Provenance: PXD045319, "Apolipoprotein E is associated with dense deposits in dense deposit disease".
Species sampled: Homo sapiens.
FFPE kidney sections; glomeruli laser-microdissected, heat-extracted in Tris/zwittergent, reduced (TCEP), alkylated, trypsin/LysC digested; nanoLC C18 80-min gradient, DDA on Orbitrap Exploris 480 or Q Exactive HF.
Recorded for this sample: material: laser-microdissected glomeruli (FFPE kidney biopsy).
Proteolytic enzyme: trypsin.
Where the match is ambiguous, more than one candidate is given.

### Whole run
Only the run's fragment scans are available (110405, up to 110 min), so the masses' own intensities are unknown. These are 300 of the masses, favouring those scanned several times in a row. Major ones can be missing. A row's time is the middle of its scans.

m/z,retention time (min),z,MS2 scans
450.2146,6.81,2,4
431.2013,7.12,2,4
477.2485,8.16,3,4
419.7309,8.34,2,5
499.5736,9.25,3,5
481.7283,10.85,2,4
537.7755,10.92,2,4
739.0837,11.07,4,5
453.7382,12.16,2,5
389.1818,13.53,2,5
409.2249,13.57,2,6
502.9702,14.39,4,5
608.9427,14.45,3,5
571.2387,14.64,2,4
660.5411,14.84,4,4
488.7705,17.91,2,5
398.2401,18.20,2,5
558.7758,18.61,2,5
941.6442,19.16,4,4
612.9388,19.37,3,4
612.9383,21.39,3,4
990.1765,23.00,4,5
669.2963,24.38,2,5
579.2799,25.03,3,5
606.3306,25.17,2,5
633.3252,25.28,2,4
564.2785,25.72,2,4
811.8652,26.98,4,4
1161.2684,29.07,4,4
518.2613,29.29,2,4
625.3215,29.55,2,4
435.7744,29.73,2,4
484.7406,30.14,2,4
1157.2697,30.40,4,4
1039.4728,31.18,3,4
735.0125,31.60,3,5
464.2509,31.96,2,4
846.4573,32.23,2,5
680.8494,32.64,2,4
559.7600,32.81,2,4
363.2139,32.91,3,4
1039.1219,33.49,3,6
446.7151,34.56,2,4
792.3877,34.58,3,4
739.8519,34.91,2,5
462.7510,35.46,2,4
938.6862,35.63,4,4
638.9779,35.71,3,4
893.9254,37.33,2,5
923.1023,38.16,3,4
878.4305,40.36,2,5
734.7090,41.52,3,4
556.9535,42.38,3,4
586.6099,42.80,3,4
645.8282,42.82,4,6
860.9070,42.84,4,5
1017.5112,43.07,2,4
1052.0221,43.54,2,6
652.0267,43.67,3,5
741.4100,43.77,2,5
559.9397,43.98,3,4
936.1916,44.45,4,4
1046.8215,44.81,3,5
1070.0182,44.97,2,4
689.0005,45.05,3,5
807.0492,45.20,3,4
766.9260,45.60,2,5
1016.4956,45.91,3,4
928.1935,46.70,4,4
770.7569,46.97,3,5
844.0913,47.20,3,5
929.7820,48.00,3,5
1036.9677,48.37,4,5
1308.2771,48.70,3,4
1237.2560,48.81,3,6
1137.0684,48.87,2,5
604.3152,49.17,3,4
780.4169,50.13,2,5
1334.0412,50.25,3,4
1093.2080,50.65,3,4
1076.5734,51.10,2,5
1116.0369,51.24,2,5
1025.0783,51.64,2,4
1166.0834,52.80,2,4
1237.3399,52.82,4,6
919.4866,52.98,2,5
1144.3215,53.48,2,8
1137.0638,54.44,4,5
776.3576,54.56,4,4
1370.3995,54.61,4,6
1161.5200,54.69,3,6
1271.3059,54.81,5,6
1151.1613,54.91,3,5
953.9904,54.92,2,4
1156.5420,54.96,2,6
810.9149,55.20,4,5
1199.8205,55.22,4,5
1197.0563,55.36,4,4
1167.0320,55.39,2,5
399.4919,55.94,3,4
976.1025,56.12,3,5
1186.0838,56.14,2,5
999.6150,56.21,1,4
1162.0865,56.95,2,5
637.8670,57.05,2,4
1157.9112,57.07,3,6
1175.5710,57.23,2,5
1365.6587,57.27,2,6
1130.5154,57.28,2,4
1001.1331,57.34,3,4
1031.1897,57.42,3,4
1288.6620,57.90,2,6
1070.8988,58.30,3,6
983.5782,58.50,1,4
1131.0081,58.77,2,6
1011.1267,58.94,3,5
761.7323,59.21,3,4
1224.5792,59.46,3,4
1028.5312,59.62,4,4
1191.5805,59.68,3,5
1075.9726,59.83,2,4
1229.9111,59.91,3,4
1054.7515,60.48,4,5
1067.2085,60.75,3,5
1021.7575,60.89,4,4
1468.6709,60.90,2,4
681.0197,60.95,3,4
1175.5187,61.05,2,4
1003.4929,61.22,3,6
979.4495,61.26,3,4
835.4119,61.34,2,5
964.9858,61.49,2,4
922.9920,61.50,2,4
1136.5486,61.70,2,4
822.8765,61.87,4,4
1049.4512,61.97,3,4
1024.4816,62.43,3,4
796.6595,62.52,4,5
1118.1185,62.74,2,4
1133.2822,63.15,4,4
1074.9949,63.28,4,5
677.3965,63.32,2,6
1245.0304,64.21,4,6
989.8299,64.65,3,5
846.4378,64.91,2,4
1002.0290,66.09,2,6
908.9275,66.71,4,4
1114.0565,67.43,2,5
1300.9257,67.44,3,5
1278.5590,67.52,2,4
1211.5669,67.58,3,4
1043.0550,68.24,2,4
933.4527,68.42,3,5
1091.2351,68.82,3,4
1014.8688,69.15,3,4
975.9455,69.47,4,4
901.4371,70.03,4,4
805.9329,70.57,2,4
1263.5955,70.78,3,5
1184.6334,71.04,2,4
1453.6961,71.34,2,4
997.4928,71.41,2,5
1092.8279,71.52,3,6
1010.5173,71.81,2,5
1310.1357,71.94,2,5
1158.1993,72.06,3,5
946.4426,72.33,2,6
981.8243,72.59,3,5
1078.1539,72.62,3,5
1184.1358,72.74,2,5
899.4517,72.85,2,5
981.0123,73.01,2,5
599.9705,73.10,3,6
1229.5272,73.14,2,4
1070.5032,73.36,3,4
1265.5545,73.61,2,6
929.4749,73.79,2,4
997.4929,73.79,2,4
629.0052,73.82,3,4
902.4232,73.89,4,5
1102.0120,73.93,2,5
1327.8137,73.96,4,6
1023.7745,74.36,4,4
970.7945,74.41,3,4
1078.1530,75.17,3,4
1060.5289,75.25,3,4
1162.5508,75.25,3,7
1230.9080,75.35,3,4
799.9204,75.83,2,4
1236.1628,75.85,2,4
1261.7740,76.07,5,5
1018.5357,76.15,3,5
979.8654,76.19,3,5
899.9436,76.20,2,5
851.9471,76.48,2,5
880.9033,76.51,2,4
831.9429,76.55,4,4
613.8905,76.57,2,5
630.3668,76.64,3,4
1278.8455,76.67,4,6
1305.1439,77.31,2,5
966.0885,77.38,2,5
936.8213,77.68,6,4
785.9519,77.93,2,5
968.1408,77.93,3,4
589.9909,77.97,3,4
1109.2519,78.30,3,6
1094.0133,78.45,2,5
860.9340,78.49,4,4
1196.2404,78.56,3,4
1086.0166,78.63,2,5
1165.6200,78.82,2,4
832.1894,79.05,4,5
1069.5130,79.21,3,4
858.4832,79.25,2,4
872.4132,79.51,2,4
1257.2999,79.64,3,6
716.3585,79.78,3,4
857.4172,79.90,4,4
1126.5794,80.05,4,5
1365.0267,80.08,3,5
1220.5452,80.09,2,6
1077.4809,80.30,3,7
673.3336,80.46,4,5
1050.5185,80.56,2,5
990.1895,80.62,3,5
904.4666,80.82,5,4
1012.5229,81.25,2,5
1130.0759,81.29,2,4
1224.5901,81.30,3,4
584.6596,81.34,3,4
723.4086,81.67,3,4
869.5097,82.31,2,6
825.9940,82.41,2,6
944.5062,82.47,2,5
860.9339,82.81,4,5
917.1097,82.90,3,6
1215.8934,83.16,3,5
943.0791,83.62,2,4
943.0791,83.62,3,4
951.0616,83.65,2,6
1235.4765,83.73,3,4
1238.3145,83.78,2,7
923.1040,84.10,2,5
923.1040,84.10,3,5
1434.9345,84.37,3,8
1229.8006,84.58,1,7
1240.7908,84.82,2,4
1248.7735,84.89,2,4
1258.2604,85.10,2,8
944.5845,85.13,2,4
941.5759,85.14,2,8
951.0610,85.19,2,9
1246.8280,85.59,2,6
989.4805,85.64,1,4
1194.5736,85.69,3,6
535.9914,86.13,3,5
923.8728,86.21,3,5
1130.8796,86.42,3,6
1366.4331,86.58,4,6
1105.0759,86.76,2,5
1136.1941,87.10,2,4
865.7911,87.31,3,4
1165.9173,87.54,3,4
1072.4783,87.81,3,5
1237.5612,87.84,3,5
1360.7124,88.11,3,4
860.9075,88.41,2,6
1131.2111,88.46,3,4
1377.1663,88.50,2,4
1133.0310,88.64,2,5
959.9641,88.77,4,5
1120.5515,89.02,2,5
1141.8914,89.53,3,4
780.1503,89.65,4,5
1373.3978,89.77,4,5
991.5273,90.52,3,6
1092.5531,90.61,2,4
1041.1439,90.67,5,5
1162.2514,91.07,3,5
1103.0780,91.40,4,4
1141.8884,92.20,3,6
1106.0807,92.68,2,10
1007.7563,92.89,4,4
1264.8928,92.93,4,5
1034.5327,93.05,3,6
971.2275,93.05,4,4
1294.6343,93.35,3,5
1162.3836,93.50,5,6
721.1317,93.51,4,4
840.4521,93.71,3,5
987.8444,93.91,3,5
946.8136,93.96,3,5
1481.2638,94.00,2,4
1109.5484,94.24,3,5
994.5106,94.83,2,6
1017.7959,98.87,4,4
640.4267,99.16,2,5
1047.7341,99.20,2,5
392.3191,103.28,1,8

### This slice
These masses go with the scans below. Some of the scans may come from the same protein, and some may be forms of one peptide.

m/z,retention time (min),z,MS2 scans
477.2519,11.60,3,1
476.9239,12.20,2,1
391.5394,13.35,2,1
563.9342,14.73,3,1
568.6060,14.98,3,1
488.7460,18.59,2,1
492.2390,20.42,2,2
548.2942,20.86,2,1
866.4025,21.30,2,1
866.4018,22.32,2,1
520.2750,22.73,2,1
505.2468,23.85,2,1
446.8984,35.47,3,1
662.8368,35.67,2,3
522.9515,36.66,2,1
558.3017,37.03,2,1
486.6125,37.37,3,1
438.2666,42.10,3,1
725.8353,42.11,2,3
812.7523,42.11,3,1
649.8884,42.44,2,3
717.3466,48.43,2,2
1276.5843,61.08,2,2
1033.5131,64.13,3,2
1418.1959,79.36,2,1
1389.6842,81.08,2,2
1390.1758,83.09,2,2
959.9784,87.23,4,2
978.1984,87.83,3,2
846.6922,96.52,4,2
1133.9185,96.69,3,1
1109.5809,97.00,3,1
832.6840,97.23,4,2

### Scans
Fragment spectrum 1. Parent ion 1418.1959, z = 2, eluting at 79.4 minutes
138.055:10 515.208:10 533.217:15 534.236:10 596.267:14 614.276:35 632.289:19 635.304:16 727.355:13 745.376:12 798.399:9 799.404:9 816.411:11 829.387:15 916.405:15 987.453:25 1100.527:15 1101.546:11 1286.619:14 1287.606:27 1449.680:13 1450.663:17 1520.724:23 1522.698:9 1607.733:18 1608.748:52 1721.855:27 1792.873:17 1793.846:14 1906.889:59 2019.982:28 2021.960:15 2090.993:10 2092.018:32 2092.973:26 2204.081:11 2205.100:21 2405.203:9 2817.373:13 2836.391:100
Suggested sequence: STQDTVIALDALSAYWIASH(+57.02)TTEER
Probability correct: 90%
Fragment assignments:
ion	m/z
y5+	635.304
y6+	829.387
y7+	916.405
y8+	987.453
y9+	1100.527
y10+	1286.619
y11+	1449.680
y12+	1520.724
y13+	1607.733
y16+	1906.889
y17+	2019.982
y18+	2090.993
y19+	2204.081
b5+	533.217
b6+	632.289
b7+	745.376
b8+	816.411
b5-H2O+	515.208
b6-H2O+	614.276
b7-H2O+	727.355
b8-H2O+	798.399
b8-H2O+ 13C	799.404
y19+ 13C	2205.100

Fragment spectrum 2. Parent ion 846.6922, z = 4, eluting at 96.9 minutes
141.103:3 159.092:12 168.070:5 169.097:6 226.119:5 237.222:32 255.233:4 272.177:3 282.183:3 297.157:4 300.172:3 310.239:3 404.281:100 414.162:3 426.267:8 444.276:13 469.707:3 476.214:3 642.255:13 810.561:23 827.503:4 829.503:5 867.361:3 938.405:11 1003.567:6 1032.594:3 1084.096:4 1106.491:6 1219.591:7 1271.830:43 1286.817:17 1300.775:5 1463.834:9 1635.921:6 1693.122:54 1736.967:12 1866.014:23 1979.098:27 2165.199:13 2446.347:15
Suggested sequence: NPSDPMPQAPALWIETTAYALLH(+57.02)LLLHEGK
Probability correct: 20%
Alternative assignments: NPSDPMPQAPALWIETTAYALLHLLLH(+57.02)EGK - 15%
Fragment assignments (first sequence):
ion	m/z
y8+	1003.567
y11+	1300.775
y12+	1463.834
y14+	1635.921
y15+	1736.967
y16+	1866.014
y17+	1979.098
y21+	2446.347
b4+	414.162
b6+	642.255
b8+	867.361
b9+	938.405
b11+	1106.491
PAL internal	282.183
PQA internal	297.157
Imm-W	159.092

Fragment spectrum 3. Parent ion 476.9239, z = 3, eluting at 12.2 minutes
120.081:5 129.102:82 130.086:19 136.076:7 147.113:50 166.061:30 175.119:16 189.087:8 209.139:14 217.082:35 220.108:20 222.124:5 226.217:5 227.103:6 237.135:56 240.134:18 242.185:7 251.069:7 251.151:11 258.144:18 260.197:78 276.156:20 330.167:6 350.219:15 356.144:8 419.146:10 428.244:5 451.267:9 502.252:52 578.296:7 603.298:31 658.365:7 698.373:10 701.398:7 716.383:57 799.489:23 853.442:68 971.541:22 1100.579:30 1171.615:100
Suggested sequence: EKAEGDVAALNRR
Probability correct: 90%
Fragment assignments:
ion	m/z
y1+	175.119
y7+	799.489
y9+	971.541
y10+	1100.579
y11+	1171.615
b2+	258.144
b2-H2O+	240.134
Looks chimeric with: VHLTPEEK (2+), giving y1+ 147.113, b2+ 237.135, y2+ 276.156, b3+ 350.219, b4+ 451.267, y4+ 502.252, y5+ 603.298, y6+ 716.383, y7+ 853.442

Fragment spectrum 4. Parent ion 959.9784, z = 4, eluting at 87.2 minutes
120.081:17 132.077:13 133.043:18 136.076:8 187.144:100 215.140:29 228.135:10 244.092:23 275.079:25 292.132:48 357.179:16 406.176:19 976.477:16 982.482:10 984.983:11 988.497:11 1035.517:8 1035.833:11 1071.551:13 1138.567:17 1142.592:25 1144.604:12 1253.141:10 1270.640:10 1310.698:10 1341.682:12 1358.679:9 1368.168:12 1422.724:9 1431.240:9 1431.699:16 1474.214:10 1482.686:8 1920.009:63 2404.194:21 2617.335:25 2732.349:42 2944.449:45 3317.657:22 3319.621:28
Suggested sequence: TIDDLEEK(+42.01)LAQAKEENVGLHQTLDQTLNELNC(+57.02)I
Probability correct: 25%
Alternative assignments: TIDDLEEKLAQAK(+42.01)EENVGLHQTLDQTLNELNC(+57.02)I - 10%
Fragment assignments (first sequence):
ion	m/z
y2+	292.132
y3+	406.176
y8+	976.477
b2+	215.140
b17++	984.983
b20++	1138.567
b21+	2404.194
b22++	1253.141
b24-NH3++	1358.679
b25-NH3++	1422.724
b26-H2O+	2944.449
a2+	187.144
LN internal	228.135
EN internal	244.092
NC(+57.02) internal	275.079
LDQ internal	357.179
Imm-C(cam)	133.043

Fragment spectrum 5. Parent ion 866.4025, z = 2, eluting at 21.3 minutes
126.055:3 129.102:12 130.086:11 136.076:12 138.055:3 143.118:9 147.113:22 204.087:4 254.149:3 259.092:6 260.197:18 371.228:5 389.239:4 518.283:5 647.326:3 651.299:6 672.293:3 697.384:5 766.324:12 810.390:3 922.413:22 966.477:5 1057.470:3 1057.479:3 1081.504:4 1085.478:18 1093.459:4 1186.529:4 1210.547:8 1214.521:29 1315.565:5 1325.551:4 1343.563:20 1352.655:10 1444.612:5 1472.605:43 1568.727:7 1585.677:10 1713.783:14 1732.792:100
Suggested sequence: YSEKEDK(+42.01)YEEEIK
Probability correct: 80%
Alternative assignments: YSEK(+42.01)EDKYEEEIK - 5%
Fragment assignments (first sequence):
ion	m/z
y1+	147.113
y2+	260.197
y3+	389.239
y4+	518.283
y5+	647.326
y6+	810.390
y10+	1352.655
y12+	1568.727
b7+	922.413
b8+	1085.478
b9+	1214.521
b10+	1343.563
b11+	1472.605
b12+	1585.677
y1-H2O+	129.102
y1-NH3+	130.086
y3-H2O+	371.228
b10-H2O+	1325.551
a8+	1057.479
a9+	1186.529
a10+	1315.565
a11+	1444.612
EE internal	259.092
Imm-Y	136.076
Imm-K(ac)	143.118

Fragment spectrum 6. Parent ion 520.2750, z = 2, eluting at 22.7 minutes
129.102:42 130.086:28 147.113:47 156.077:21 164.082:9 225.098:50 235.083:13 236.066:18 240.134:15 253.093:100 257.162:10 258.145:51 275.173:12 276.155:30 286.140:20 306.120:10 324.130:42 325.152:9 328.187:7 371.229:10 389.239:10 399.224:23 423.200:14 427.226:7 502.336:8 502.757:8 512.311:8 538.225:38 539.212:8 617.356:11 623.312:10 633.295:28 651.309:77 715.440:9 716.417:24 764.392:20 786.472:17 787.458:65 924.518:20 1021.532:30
Suggested sequence: DHAVDLIQ(+0.98)K
Probability correct: 98%
Fragment assignments:
ion	m/z
y1+	147.113
y2+	276.155
y3+	389.239
y5+	617.356
y6+	716.417
y7+	787.458
y8+	924.518
b2+	253.093
b3+	324.130
b4+	423.200
b5+	538.225
b6+	651.309
b7+	764.392
y1-H2O+	129.102
y1-NH3+	130.086
y2-H2O+	258.145
y3-H2O+	371.229
b2-H2O+	235.083
b3-H2O+	306.120
b6-H2O+	633.295
a2+	225.098
a6+	623.312
AVD internal	286.140
VDL internal	328.187
AVDL internal	399.224

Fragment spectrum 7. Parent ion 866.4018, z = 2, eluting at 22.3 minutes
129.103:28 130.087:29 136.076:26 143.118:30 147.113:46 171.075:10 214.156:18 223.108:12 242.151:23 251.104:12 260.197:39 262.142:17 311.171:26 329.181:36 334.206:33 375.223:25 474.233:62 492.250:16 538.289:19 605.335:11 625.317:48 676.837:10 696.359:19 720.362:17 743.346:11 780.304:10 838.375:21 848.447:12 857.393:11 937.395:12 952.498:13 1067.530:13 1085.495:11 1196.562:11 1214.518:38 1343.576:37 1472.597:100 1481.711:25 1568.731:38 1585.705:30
Suggested sequence: YSEKEDK(+42.01)YEEEIK
Probability correct: 50%
Alternative assignments: YSEK(+42.01)EDKYEEEIK - 35%
Fragment assignments (first sequence):
ion	m/z
y1+	147.113
y2+	260.197
y10++	676.837
y11+	1481.711
y12+	1568.731
b2+	251.104
b8+	1085.495
b9+	1214.518
b10+	1343.576
b11+	1472.597
b12+	1585.705
y1-H2O+	129.103
y1-NH3+	130.087
a2+	223.108
precursor-H2O++	857.393
Imm-Y	136.076
Imm-K(ac)	143.118

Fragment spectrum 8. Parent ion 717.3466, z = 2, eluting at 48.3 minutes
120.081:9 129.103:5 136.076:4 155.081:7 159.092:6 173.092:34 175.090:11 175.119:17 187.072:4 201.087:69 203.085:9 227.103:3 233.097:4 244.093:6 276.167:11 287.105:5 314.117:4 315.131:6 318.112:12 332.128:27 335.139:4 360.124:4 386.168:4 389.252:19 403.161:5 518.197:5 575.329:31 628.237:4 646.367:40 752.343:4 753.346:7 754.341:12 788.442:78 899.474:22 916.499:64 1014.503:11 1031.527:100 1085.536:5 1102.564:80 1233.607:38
Suggested sequence: AEMADQAAAWLTR
Probability correct: 99%
Fragment assignments:
ion	m/z
y1+	175.119
y2+	276.167
y3+	389.252
y4+	575.329
y5+	646.367
y7+	788.442
y8+	916.499
y9+	1031.527
y10+	1102.564
y11+	1233.607
b2+	201.087
b3+	332.128
b4+	403.161
y8-NH3+	899.474
y9-NH3+	1014.503
y10-NH3+	1085.536
b3-H2O+	314.117
b6-H2O+	628.237
a2+	173.092
MA-CO internal	175.090
AD internal	187.072
MA internal	203.085
DQ internal	244.093
ADQ internal	315.131
MAD internal	318.112
ADQA internal	386.168
Imm-W	159.092

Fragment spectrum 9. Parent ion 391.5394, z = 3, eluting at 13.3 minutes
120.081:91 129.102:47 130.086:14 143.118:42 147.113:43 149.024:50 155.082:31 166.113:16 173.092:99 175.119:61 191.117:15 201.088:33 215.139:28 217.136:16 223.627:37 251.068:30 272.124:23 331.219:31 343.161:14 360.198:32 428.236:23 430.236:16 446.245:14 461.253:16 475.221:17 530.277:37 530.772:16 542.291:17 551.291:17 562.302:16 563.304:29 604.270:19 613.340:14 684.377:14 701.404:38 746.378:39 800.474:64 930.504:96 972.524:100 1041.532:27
Suggested sequence: AEGDVAALN(+0.98)RR
Probability correct: 98%
Fragment assignments:
ion	m/z
y1+	175.119
y2+	331.219
y2++	166.113
y3+	446.245
y3++	223.627
y6+	701.404
y7+	800.474
y9+	972.524
y10++	551.291
b2+	201.088
y3-H2O+	428.236
y5-NH3+	613.340
y6-NH3+	684.377
a2+	173.092
GDV internal	272.124
GDVA internal	343.161

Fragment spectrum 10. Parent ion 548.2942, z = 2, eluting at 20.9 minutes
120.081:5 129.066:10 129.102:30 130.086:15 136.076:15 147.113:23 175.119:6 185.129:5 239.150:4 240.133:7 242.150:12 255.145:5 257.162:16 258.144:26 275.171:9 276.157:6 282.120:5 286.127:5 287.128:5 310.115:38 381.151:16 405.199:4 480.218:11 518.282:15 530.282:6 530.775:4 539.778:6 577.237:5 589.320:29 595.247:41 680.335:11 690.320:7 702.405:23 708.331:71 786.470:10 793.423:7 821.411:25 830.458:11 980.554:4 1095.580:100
Suggested sequence: DH(+57.02)AVDLIQK
Probability correct: 45%
Alternative assignments: (+57.02)-DHAVDLIQK - 25%
Fragment assignments (first sequence):
ion	m/z
y1+	147.113
y2+	275.171
y7+	786.470
y8+	980.554
b2+	310.115
b3+	381.151
b4+	480.218
b5+	595.247
b6+	708.331
b7+	821.411
y1-H2O+	129.102
y1-NH3+	130.086
y2-H2O+	257.162
y2-NH3+	258.144
b5-H2O+	577.237
b6-H2O+	690.320
a2+	282.120
a6+	680.335
a7+	793.423
precursor-NH3++	539.778
precursor+	1095.580
IQ internal	242.150

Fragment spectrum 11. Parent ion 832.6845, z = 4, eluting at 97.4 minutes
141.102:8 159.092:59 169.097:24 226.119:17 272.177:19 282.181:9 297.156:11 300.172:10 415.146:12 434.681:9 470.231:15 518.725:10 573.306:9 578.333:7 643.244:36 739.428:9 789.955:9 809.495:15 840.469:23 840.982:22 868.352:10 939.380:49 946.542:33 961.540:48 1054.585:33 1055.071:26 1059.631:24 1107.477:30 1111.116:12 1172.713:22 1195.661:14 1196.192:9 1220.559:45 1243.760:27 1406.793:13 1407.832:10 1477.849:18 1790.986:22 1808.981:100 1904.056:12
Suggested sequence: N(+0.98)PSDPMPQAPALWIETTAYALLHLLLHEGK
Probability correct: 70%
Alternative assignments: PN(+0.98)SDPMPQAPALWIETTAYALLHLLLHEGK - 20%
Fragment assignments (first sequence):
ion	m/z
y4+	470.231
y7+	809.495
y8+	946.542
y9+	1059.631
y10+	1172.713
y11+	1243.760
y12+	1406.793
y13+	1477.849
y13++	739.428
y14++	789.955
y15++	840.469
y16+	1808.981
y17++	961.540
y18++	1054.585
y19++	1111.116
b4+	415.146
b6+	643.244
b8+	868.352
b9+	939.380
b11+	1107.477
b12+	1220.559
y16-H2O+	1790.986
y17-H2O+	1904.056
AP-CO internal	141.102
AP internal	169.097
PQ internal	226.119
LW-CO internal	272.177
PAL internal	282.181
PQA internal	297.156
LW internal	300.172
Imm-W	159.092

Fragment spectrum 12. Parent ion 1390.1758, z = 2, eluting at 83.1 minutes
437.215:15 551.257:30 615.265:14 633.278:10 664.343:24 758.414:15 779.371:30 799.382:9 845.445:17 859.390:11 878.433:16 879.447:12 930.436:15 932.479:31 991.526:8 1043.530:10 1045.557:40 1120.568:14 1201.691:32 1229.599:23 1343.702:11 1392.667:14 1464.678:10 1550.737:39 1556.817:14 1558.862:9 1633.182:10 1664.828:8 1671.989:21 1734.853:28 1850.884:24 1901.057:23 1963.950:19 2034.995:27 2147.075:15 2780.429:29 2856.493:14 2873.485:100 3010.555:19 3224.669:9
Suggested sequence: STQ(+0.98)DTVIALDALSAYWIASHTTEER
Probability correct: 80%
Fragment assignments:
ion	m/z
y7+	859.390
y8+	930.436
y9+	1043.530
y10+	1229.599
y11+	1392.667
y13+	1550.737
y15+	1734.853
y19+	2147.075
b6+	633.278
b6-H2O+	615.265
b8-H2O+	799.382

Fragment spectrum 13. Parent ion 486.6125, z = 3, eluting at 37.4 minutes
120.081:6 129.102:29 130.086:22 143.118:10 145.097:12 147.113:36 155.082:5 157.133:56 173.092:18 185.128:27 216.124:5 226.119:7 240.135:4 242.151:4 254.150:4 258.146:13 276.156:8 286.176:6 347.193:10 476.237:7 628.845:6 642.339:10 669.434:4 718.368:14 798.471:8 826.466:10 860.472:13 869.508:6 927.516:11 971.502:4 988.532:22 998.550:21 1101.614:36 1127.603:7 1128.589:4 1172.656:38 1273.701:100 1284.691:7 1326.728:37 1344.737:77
Suggested sequence: LATALQK(+14.02)LEEAEK
Probability correct: 90%
Fragment assignments:
ion	m/z
y1+	147.113
y2+	276.156
y3+	347.193
y4+	476.237
y6+	718.368
y7+	860.472
y8+	988.532
y9+	1101.614
y10+	1172.656
y11+	1273.701
y12+	1344.737
b2+	185.128
b3+	286.176
y1-H2O+	129.102
y1-NH3+	130.086
y2-H2O+	258.146
y8-NH3+	971.502
y11-NH3++	628.845
y12-H2O+	1326.728
a2+	157.133
AT-CO internal	145.097
AT-H2O internal	155.082
AT internal	173.092
LQ internal	242.151

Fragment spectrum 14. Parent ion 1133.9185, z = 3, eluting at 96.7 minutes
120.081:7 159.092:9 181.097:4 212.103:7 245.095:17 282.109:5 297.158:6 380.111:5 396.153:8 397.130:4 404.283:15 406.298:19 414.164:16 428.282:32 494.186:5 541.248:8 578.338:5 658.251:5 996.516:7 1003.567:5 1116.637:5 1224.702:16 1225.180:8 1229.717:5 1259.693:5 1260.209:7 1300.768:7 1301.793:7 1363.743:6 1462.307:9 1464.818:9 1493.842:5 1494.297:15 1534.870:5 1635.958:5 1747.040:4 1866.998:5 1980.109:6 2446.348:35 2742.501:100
Suggested sequence: NPSDPM(+15.99)PQAPALWIETTAYALLHLLLH(+57.02)EGK
Probability correct: 15%
Alternative assignments: NPSDPM(+15.99)PQAPALWIETTAYALLH(+57.02)LLLHEGK - 15%; NPSDP(+15.99)MPQAPALWIETTAYALLHLLLH(+57.02)EGK - 5%
Fragment assignments (first sequence):
ion	m/z
y8+	1003.567
y9+	1116.637
y11+	1300.768
y13+	1534.870
y21+	2446.348
y24+	2742.501
b2+	212.103
b4+	414.164
b6+	658.251
b3-NH3+	282.109
b4-H2O+	396.153
b4-NH3+	397.130
b5-NH3+	494.186
PM(+15.99) internal	245.095
PQA internal	297.158
Imm-W	159.092

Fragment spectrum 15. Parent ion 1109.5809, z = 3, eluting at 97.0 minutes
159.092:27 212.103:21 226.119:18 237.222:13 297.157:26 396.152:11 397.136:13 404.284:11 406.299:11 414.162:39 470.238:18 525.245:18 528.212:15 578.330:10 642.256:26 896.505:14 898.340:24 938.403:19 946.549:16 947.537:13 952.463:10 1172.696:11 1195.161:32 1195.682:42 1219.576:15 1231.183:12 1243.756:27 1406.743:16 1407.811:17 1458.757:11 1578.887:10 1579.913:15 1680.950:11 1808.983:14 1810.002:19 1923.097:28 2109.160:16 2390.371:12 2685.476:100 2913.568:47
Suggested sequence: NPSDPMPQAPALWIETTAYALLHLLLHEGK
Probability correct: 90%
Fragment assignments:
ion	m/z
y4+	470.238
y8+	946.549
y11+	1243.756
y14+	1578.887
y16+	1808.983
y21++	1195.161
y24+	2685.476
y26+	2913.568
b2+	212.103
b4+	414.162
b6+	642.256
b9+	938.403
b12+	1219.576
b4-H2O+	396.152
b4-NH3+	397.136
PQ internal	226.119
PQA internal	297.157
PMPQA internal	525.245
PSDPM internal	528.212
PQAPAL internal	578.330
Imm-W	159.092

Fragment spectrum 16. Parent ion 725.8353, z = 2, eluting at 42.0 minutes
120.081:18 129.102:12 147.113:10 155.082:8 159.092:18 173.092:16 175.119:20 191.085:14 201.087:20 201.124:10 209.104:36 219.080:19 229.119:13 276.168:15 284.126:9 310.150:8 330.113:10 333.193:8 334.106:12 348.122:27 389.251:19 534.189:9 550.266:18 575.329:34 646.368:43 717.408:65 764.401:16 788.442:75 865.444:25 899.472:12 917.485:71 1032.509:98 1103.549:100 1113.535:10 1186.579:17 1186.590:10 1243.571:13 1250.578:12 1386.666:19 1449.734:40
Relative to scan 8, the neutral mass is about 16.98 Da heavier. Recurring here: scan 8's b2+, y1+, y2+, y3+, y4+, y5+ and y7+. Moved by the same mass: that scan's y11+ to 1250.578.
Suggested sequence: AEM(+15.99)ADQ(+0.98)AAAWLTR
Probability correct: 99%
Fragment assignments:
ion	m/z
y1+	175.119
y2+	276.168
y3+	389.251
y4+	575.329
y5+	646.368
y6+	717.408
y7+	788.442
y8+	917.485
y9+	1032.509
y10+	1103.549
y11+	1250.578
b2+	201.087
b3+	348.122
b5+	534.189
y8-H2O+	899.472
y11-CH4SO+	1186.590
b3-CH4SO+	284.126
b3-H2O+	330.113
a2+	173.092
M(+15.99)A-CO internal	191.085
M(+15.99)A internal	219.080
M(+15.99)AD internal	334.106
Imm-W	159.092

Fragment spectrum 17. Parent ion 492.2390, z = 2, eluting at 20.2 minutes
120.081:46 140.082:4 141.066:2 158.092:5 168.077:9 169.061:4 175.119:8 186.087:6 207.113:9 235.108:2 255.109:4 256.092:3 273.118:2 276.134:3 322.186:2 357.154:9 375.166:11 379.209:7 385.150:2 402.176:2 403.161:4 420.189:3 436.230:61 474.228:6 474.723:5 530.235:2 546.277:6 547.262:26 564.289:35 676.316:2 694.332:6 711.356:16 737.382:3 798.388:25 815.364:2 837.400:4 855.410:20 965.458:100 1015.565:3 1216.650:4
Suggested sequence: QGSFQGGFR
Probability correct: 99%
Fragment assignments:
ion	m/z
y1+	175.119
y2+	322.186
y3+	379.209
y4+	436.230
y5+	564.289
y6+	711.356
y7+	798.388
y8+	855.410
b2+	186.087
b3+	273.118
b4+	420.189
y5-NH3+	547.262
y6-NH3+	694.332
y8-H2O+	837.400
b2-H2O+	168.077
b2-NH3+	169.061
b3-H2O+	255.109
b3-NH3+	256.092
b4-H2O+	402.176
b4-NH3+	403.161
b5-H2O+	530.235
a2+	158.092
SF-CO internal	207.113
SF internal	235.108
FQ internal	276.134
Imm-F	120.081

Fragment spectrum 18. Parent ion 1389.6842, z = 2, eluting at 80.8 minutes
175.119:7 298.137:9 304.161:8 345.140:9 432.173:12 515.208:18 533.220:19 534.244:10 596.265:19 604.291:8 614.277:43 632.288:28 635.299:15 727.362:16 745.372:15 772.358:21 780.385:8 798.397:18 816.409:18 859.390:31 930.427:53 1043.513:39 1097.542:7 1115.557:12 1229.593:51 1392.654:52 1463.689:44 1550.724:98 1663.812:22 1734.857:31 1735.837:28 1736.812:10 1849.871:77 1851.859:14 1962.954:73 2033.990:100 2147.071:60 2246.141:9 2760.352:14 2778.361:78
Compared with scan 1, the neutral mass is about 57.02 Da lighter. The peaks in common include scan 1's b5+, b6+, b7+, b8+ and y5+. Moved by the same mass: scan 1's y6+ to 772.358, y7+ to 859.390, y8+ to 930.427, y9+ to 1043.513, y10+ to 1229.593.
Suggested sequence: STQDTVIALDALSAYWIASHTTEER
Probability correct: 99%
Fragment assignments:
ion	m/z
y1+	175.119
y2+	304.161
y5+	635.299
y6+	772.358
y7+	859.390
y8+	930.427
y9+	1043.513
y10+	1229.593
y11+	1392.654
y12+	1463.689
y13+	1550.724
y14+	1663.812
y15+	1734.857
y16+	1849.871
y17+	1962.954
y18+	2033.990
y19+	2147.071
y20+	2246.141
b4+	432.173
b5+	533.220
b6+	632.288
b7+	745.372
b8+	816.409
b11+	1115.557
b5-H2O+	515.208
b6-H2O+	614.277
b7-H2O+	727.362
b8-H2O+	798.397
b11-H2O+	1097.542
a6+	604.291
precursor+	2778.361
TQD internal	345.140

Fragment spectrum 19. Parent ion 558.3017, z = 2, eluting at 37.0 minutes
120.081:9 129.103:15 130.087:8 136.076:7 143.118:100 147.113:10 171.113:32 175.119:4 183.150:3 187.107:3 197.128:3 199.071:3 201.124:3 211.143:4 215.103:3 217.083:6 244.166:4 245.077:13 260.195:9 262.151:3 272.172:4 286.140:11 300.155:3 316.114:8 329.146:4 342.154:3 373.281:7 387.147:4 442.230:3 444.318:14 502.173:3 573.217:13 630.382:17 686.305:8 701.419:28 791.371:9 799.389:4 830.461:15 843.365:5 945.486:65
Suggested sequence: AVDEAADALLK
Probability correct: 99%
Fragment assignments:
ion	m/z
y1+	147.113
y2+	260.195
y3+	373.281
y4+	444.318
y6+	630.382
y7+	701.419
y8+	830.461
y9+	945.486
b2+	171.113
b3+	286.140
y1-H2O+	129.103
y1-NH3+	130.087
a2+	143.118
VD-CO internal	187.107
VD internal	215.103
DE-CO internal	217.083
DE internal	245.077
DAL internal	300.155
DEA internal	316.114
AADA internal	329.146

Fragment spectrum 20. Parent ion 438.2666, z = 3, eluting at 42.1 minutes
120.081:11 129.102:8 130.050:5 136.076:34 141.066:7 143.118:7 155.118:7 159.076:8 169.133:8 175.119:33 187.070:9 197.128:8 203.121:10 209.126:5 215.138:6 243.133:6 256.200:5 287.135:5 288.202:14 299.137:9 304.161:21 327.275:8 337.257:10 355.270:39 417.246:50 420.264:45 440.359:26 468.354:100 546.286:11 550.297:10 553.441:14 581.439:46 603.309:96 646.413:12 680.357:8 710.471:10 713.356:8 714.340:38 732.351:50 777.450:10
Suggested sequence: K(+14.02)LVILEGELER
Probability correct: 90%
Fragment assignments:
ion	m/z
y1+	175.119
y2+	304.161
y3+	417.246
y3++	209.126
y4+	546.286
y5+	603.309
y6+	732.351
b2+	256.200
b3+	355.270
b4+	468.354
b5+	581.439
y2-NH3+	287.135
y6-H2O+	714.340
b3-H2O+	337.257
b3-H2O++	169.133
a3+	327.275
a4+	440.359
a5+	553.441
EG-CO internal	159.076
EG internal	187.070
LE-CO internal	215.138
LE internal	243.133

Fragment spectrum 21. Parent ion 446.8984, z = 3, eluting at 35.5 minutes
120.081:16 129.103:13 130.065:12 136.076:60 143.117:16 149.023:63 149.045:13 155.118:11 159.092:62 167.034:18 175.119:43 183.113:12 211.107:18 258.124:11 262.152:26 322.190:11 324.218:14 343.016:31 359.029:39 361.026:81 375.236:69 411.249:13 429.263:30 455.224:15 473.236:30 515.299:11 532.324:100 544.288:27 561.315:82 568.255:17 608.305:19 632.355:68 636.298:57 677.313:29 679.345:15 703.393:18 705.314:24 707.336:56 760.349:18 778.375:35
Suggested sequence: K(+14.02)ADGSYAAWLSR
Probability correct: 50%
Alternative assignments: KAD(+14.02)GSYAAWLSR - 30%
Fragment assignments (first sequence):
ion	m/z
y1+	175.119
y2+	262.152
y3+	375.236
y4+	561.315
y5+	632.355
y6+	703.393
b5+	473.236
b6+	636.298
b7+	707.336
b8+	778.375
y4-NH3+	544.288
b5-H2O+	455.224
a6+	608.305
a7+	679.345
AW internal	258.124
Imm-Y	136.076
Imm-W	159.092

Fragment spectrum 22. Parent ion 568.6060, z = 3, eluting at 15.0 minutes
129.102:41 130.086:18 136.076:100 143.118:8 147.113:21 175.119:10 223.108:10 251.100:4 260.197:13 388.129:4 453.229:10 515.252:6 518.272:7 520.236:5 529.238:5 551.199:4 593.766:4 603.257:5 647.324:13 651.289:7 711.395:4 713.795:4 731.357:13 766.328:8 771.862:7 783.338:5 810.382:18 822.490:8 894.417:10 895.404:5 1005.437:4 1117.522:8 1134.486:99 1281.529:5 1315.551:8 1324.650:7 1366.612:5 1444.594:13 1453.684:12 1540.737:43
Suggested sequence: YSEK(+14.02)EDKYEEEIK
Probability correct: 60%
Alternative assignments: YSEKE(+14.02)DKYEEEIK - 15%
Fragment assignments (first sequence):
ion	m/z
y1+	147.113
y2+	260.197
y4+	518.272
y5+	647.324
y6+	810.382
y10+	1324.650
y11+	1453.684
y12+	1540.737
b2+	251.100
b5+	651.289
b6+	766.328
b7+	894.417
b8++	529.238
b9++	593.766
b10+	1315.551
b11+	1444.594
y1-H2O+	129.102
y1-NH3+	130.086
b8-H2O++	520.236
b11-H2O++	713.795
a2+	223.108
EEE internal	388.129
Imm-Y	136.076

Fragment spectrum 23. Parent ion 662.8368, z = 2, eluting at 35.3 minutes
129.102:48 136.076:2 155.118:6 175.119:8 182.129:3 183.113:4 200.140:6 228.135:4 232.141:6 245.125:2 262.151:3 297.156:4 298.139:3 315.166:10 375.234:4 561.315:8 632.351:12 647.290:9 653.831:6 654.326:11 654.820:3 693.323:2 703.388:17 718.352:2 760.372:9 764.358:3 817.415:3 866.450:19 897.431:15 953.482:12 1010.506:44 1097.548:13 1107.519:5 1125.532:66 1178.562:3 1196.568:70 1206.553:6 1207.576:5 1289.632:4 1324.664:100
Suggested sequence: KADGSYAAWLSR
Probability correct: 99%
Fragment assignments:
ion	m/z
y1+	175.119
y2+	262.151
y3+	375.234
y4+	561.315
y5+	632.351
y6+	703.388
y7+	866.450
y8+	953.482
y9+	1010.506
y10+	1125.532
y11+	1196.568
b2+	200.140
b3+	315.166
b7+	693.323
b8+	764.358
y2-NH3+	245.125
y10-H2O+	1107.519
y11-H2O+	1178.562
b2-H2O+	182.129
b2-NH3+	183.113
b3-H2O+	297.156
b3-NH3+	298.139
precursor-H2O++	653.831
precursor-NH3++	654.326
precursor+	1324.664
Imm-Y	136.076

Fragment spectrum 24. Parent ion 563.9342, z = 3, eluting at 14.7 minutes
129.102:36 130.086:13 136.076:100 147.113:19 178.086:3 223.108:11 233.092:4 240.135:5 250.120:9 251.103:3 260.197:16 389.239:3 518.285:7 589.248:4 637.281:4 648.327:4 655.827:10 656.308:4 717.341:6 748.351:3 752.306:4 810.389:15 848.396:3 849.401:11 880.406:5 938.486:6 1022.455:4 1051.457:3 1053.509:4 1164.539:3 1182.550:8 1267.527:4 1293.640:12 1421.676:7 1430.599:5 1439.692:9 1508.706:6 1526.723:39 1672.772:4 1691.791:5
Suggested sequence: YSEKEDKYEEEIK
Probability correct: 99%
Fragment assignments:
ion	m/z
y1+	147.113
y2+	260.197
y3+	389.239
y4+	518.285
y6+	810.389
y7+	938.486
y8+	1053.509
y9+	1182.550
y10++	655.827
y11+	1439.692
y12+	1526.723
b2+	251.103
b5+	637.281
b6+	752.306
b7+	880.406
b11+	1430.599
y1-H2O+	129.102
y1-NH3+	130.086
y9-H2O+	1164.539
y11-H2O+	1421.676
y12-H2O+	1508.706
b2-H2O+	233.092
a2+	223.108
Imm-Y	136.076

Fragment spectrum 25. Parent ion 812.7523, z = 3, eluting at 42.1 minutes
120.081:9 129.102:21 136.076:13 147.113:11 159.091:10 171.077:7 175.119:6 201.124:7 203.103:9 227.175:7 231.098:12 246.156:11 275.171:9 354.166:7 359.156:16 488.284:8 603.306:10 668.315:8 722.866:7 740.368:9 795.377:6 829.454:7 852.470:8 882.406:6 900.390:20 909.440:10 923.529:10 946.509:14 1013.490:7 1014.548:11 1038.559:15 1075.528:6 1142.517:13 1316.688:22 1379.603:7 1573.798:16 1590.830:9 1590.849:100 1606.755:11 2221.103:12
Suggested sequence: TEQWSTLPPETKDHAVDLIQK
Probability correct: 90%
Fragment assignments:
ion	m/z
y1+	147.113
y2+	275.171
y8+	923.529
y9+	1038.559
y14+	1590.849
y15++	852.470
y17++	946.509
b2+	231.098
b3+	359.156
y1-H2O+	129.102
a2+	203.103
LI internal	227.175
Imm-W	159.091

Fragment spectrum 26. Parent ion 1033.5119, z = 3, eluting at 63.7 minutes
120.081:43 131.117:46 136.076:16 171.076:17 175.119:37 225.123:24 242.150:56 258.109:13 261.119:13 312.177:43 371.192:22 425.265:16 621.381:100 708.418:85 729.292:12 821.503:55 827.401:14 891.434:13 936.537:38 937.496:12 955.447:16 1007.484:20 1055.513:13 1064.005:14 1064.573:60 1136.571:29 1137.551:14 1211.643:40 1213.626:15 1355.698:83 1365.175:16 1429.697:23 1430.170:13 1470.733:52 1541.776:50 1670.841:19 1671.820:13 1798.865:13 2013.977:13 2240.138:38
Suggested sequence: LQETSNWLLSQQ(+0.98)QADGSFQDLSPVIHR
Probability correct: 50%
Alternative assignments: LQETSNWLLSQQQ(+0.98)ADGSFQDLSPVIHR - 35%; LQETSNWLLSQ(+0.98)QQADGSFQDLSPVIHR - 15%
Fragment assignments (first sequence):
ion	m/z
y1+	175.119
y2+	312.177
y3+	425.265
y5+	621.381
y6+	708.418
y7+	821.503
y8+	936.537
y9+	1064.573
y10+	1211.643
y12+	1355.698
y13+	1470.733
y14+	1541.776
y16+	1798.865
y18+	2013.977
y18++	1007.484
y20+	2240.138
y21++	1213.626
b2+	242.150
b3+	371.192
b12+	1429.697
y16-NH3++	891.434
y19-NH3++	1055.513
b2-NH3+	225.123
b8-NH3+	955.447
QE internal	258.109
Imm-F	120.081

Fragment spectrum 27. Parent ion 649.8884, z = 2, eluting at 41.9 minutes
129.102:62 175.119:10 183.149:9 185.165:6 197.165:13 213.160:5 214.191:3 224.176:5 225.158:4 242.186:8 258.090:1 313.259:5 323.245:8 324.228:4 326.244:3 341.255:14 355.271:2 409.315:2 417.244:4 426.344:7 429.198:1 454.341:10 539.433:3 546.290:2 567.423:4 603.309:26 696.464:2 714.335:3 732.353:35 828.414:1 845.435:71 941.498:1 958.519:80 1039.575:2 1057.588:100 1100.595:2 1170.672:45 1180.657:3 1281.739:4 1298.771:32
Relative to scan 20, this peptide measures about 14.02 Da lighter. Recurring here: scan 20's y1+, y3+, y4+, y5+ and y6+. Shifted by that mass: scan 20's b2+ to 242.186, b3+ to 341.255, b4+ to 454.341, b5+ to 567.423.
Suggested sequence: KLVILEGELER
Probability correct: 99%
Fragment assignments:
ion	m/z
y1+	175.119
y3+	417.244
y4+	546.290
y5+	603.309
y6+	732.353
y7+	845.435
y8+	958.519
y9+	1057.588
y10+	1170.672
b2+	242.186
b3+	341.255
b4+	454.341
b5+	567.423
b6+	696.464
y6-H2O+	714.335
y7-NH3+	828.414
y8-NH3+	941.498
y9-H2O+	1039.575
b2-H2O+	224.176
b2-NH3+	225.158
b3-H2O+	323.245
b3-NH3+	324.228
a2+	214.191
a3+	313.259
a4+	426.344
precursor+	1298.771
LV-CO internal	185.165
LV internal	213.160
LVI internal	326.244
LEGE internal	429.198

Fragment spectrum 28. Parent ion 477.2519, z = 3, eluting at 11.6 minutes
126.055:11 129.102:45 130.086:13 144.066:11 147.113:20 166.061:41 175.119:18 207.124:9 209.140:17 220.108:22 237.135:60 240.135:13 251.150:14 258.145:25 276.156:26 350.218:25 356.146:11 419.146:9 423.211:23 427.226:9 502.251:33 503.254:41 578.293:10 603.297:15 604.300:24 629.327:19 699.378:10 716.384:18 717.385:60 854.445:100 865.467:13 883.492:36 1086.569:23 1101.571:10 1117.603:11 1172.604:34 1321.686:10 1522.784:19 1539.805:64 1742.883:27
Suggested sequence: unidentified

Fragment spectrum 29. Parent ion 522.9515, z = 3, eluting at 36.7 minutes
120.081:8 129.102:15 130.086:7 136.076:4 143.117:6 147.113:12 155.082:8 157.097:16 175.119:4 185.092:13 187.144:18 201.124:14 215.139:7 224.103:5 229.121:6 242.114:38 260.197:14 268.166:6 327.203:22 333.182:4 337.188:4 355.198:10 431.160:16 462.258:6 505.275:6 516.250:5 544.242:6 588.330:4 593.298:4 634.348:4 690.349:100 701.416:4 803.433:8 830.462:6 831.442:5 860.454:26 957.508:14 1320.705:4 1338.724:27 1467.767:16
Suggested sequence: VEASISK(+14.02)ASSFLGEK
Probability correct: 35%
Fragment assignments:
ion	m/z
y1+	147.113
y12++	634.348
y13+	1338.724
y14+	1467.767
b2+	229.121
y1-H2O+	129.102
y1-NH3+	130.086
y13-H2O+	1320.705
a2+	201.124
Imm-F	120.081

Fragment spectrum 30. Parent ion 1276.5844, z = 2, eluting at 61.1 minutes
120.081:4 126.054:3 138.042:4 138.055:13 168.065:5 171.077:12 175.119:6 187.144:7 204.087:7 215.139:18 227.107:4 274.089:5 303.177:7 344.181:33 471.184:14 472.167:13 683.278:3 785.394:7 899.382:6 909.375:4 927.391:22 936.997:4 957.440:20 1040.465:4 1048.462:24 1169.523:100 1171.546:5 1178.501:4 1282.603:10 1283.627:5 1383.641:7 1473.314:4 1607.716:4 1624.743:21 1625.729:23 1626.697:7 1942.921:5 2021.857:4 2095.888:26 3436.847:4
Suggested sequence: TLEIPGN(+0.98)SDPNMIPDGDFNSYVR
Probability correct: 65%
Alternative assignments: TLEIPGNSDPN(+0.98)MIPDGDFNSYVR - 20%
Fragment assignments (first sequence):
ion	m/z
y1+	175.119
y6+	785.394
y8+	957.440
y10+	1169.523
y11+	1282.603
y14+	1624.743
y19+	2095.888
y19++	1048.462
b2+	215.139
b3+	344.181
b13+	1383.641
y14-NH3+	1607.716
a2+	187.144
PGN(+0.98)SD internal	472.167
Imm-F	120.081

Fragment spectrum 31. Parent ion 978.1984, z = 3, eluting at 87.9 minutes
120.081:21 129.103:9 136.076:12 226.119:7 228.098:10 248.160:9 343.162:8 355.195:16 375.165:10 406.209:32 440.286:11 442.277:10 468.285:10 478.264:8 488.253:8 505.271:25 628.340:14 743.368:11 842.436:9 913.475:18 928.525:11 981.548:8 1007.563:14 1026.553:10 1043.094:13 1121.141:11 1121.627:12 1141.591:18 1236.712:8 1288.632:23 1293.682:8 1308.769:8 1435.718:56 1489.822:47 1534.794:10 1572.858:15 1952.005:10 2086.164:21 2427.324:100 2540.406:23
Suggested sequence: ASSFLGEK(+27.99)ASAGLLGAHAAAITAYALTLTK
Probability correct: 40%
Fragment assignments:
ion	m/z
y2+	248.160
y9+	981.548
y12+	1236.712
y16+	1572.858
y19++	928.525
y21++	1007.563
y22++	1043.094
y23++	1121.141
y25+	2427.324
y26+	2540.406
b21+	1952.005
y1-H2O+	129.103
b3-H2O+	228.098
b4-H2O+	375.165
b5-H2O+	488.253
GEK(+27.99) internal	343.162
Imm-F	120.081
Imm-Y	136.076

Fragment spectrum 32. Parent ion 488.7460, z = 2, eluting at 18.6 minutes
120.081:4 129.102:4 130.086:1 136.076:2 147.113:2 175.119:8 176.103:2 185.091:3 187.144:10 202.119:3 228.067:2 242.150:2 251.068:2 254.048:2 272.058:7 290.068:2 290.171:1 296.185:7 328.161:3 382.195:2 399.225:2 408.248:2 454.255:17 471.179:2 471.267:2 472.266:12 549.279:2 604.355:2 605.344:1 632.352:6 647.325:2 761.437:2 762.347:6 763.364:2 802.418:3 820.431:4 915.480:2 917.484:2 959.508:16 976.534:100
Suggested sequence: TIDDLEE(+14.02)K
Probability correct: 35%
Fragment assignments:
ion	m/z
y1+	147.113
y2+	290.171
y5+	647.325
y6+	762.347
y1-H2O+	129.102
y1-NH3+	130.086
a2+	187.144

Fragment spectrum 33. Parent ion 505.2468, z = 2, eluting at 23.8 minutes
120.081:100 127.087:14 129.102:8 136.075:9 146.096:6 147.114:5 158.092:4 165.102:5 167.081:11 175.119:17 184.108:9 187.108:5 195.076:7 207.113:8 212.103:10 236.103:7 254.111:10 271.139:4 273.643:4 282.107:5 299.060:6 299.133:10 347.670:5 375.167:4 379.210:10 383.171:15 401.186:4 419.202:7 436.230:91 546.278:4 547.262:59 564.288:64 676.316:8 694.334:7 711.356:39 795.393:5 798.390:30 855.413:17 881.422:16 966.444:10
Against scan 17, the neutral mass is about 26.02 Da heavier. Recurring here: scan 17's y1+, y3+, y4+, y5+, y6+, y7+ and y8+. Shifted by that mass: scan 17's b2+ to 212.103, b3+ to 299.133.
Suggested sequence: (+26.02)-QGSFQGGFR
Probability correct: 90%
Fragment assignments:
ion	m/z
y1+	175.119
y3+	379.210
y4+	436.230
y5+	564.288
y6+	711.356
y7+	798.390
y8+	855.413
b2+	212.103
b3+	299.133
y1-NH3+	158.092
y4-NH3+	419.202
y5-NH3+	547.262
y6-NH3+	694.334
y6-NH3++	347.670
b2-NH3+	195.076
b3-NH3+	282.107
a1+	127.087
a2+	184.108
a3+	271.139
Imm-F	120.081

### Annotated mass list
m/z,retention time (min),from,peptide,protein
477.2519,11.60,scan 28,unknown,-
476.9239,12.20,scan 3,EKAEGDVAALNRR,TPM4
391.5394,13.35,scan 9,AEGDVAALN(+0.98)RR,TPM4
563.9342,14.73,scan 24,YSEKEDKYEEEIK,TPM4
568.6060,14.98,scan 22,YSEK(+14.02)EDKYEEEIK (uncertain),"TPM4, if the peptide is right"
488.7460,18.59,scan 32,TIDDLEE(+14.02)K (only a guess),"TPM4, if the peptide is right"
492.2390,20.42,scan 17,QGSFQGGFR,C4B (or a close relative)
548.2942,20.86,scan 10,DH(+57.02)AVDLIQK (only a guess),"C4B (or a close relative), if the peptide is right"
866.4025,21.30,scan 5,YSEKEDK(+42.01)YEEEIK (site uncertain),TPM4
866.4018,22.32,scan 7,YSEKEDK(+42.01)YEEEIK (site uncertain),TPM4
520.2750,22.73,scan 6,DHAVDLIQ(+0.98)K,C4B (or a close relative)
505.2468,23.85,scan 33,(+26.02)-QGSFQGGFR,C4B (or a close relative)
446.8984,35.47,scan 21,K(+14.02)ADGSYAAWLSR (uncertain),"C4B (or a close relative), if the peptide is right"
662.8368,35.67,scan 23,KADGSYAAWLSR,C4B (or a close relative)
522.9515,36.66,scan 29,VEASISK(+14.02)ASSFLGEK (only a guess),"C4B, if the peptide is right"
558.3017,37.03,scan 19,AVDEAADALLK,IMMT
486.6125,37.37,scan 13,LATALQK(+14.02)LEEAEK,TPM4 (or a close relative)
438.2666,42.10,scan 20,K(+14.02)LVILEGELER,TPM4 (or a close relative)
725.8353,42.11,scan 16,AEM(+15.99)ADQ(+0.98)AAAWLTR,C4B
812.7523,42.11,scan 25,TEQWSTLPPETKDHAVDLIQK,C4B (or a close relative)
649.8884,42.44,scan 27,KLVILEGELER,TPM4 (or a close relative)
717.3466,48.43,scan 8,AEMADQAAAWLTR,C4B
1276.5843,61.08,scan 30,TLEIPGN(+0.98)SDPNMIPDGDFNSYVR (site uncertain),C4B (or a close relative)
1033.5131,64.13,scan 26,LQETSNWLLSQQ(+0.98)QADGSFQDLSPVIHR (site uncertain),C4B
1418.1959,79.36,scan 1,STQDTVIALDALSAYWIASH(+57.02)TTEER,C4B (or a close relative)
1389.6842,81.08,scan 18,STQDTVIALDALSAYWIASHTTEER,C4B (or a close relative)
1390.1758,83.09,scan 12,STQ(+0.98)DTVIALDALSAYWIASHTTEER (uncertain),"C4B (or a close relative), if the peptide is right"
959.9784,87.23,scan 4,TIDDLEEK(+42.01)LAQAKEENVGLHQTLDQTLNELNC(+57.02)I (only a guess),"TPM4, if the peptide is right"
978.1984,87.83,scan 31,ASSFLGEK(+27.99)ASAGLLGAHAAAITAYALTLTK (only a guess),"C4B, if the peptide is right"
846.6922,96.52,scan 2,NPSDPMPQAPALWIETTAYALLH(+57.02)LLLHEGK (only a guess),"C4B (or a close relative), if the peptide is right"
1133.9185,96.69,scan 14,NPSDPM(+15.99)PQAPALWIETTAYALLHLLLH(+57.02)EGK (only a guess),"C4B (or a close relative), if the peptide is right"
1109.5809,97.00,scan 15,NPSDPMPQAPALWIETTAYALLHLLLHEGK,C4B (or a close relative)
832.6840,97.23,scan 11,N(+0.98)PSDPMPQAPALWIETTAYALLHLLLHEGK (uncertain),"C4B (or a close relative), if the peptide is right"

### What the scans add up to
- Scans 1, 6, 8, 15, 16, 17, 18, 23, 25, 26, 30 and 33: 9 peptides of Complement C4-B (C4B, P0C0L5). These scans cover residues 957-979, 1031-1051, 1061-1072, 1100-1126 and 1249-1325 of its 1744 residues. 7 of the peptides could also come from a close relative. Scans 2, 10, 11, 12, 14, 21, 29 and 31 may belong here too.
- Scans 3, 5, 7, 9, 13, 20, 24 and 27: 5 peptides of Tropomyosin alpha-4 chain (TPM4, P67936). These scans cover residues 43-55, 70-82, 132-142 and 178-190 of its 248 residues. 2 of the peptides could also come from a close relative. Scans 4, 22 and 32 may belong here too.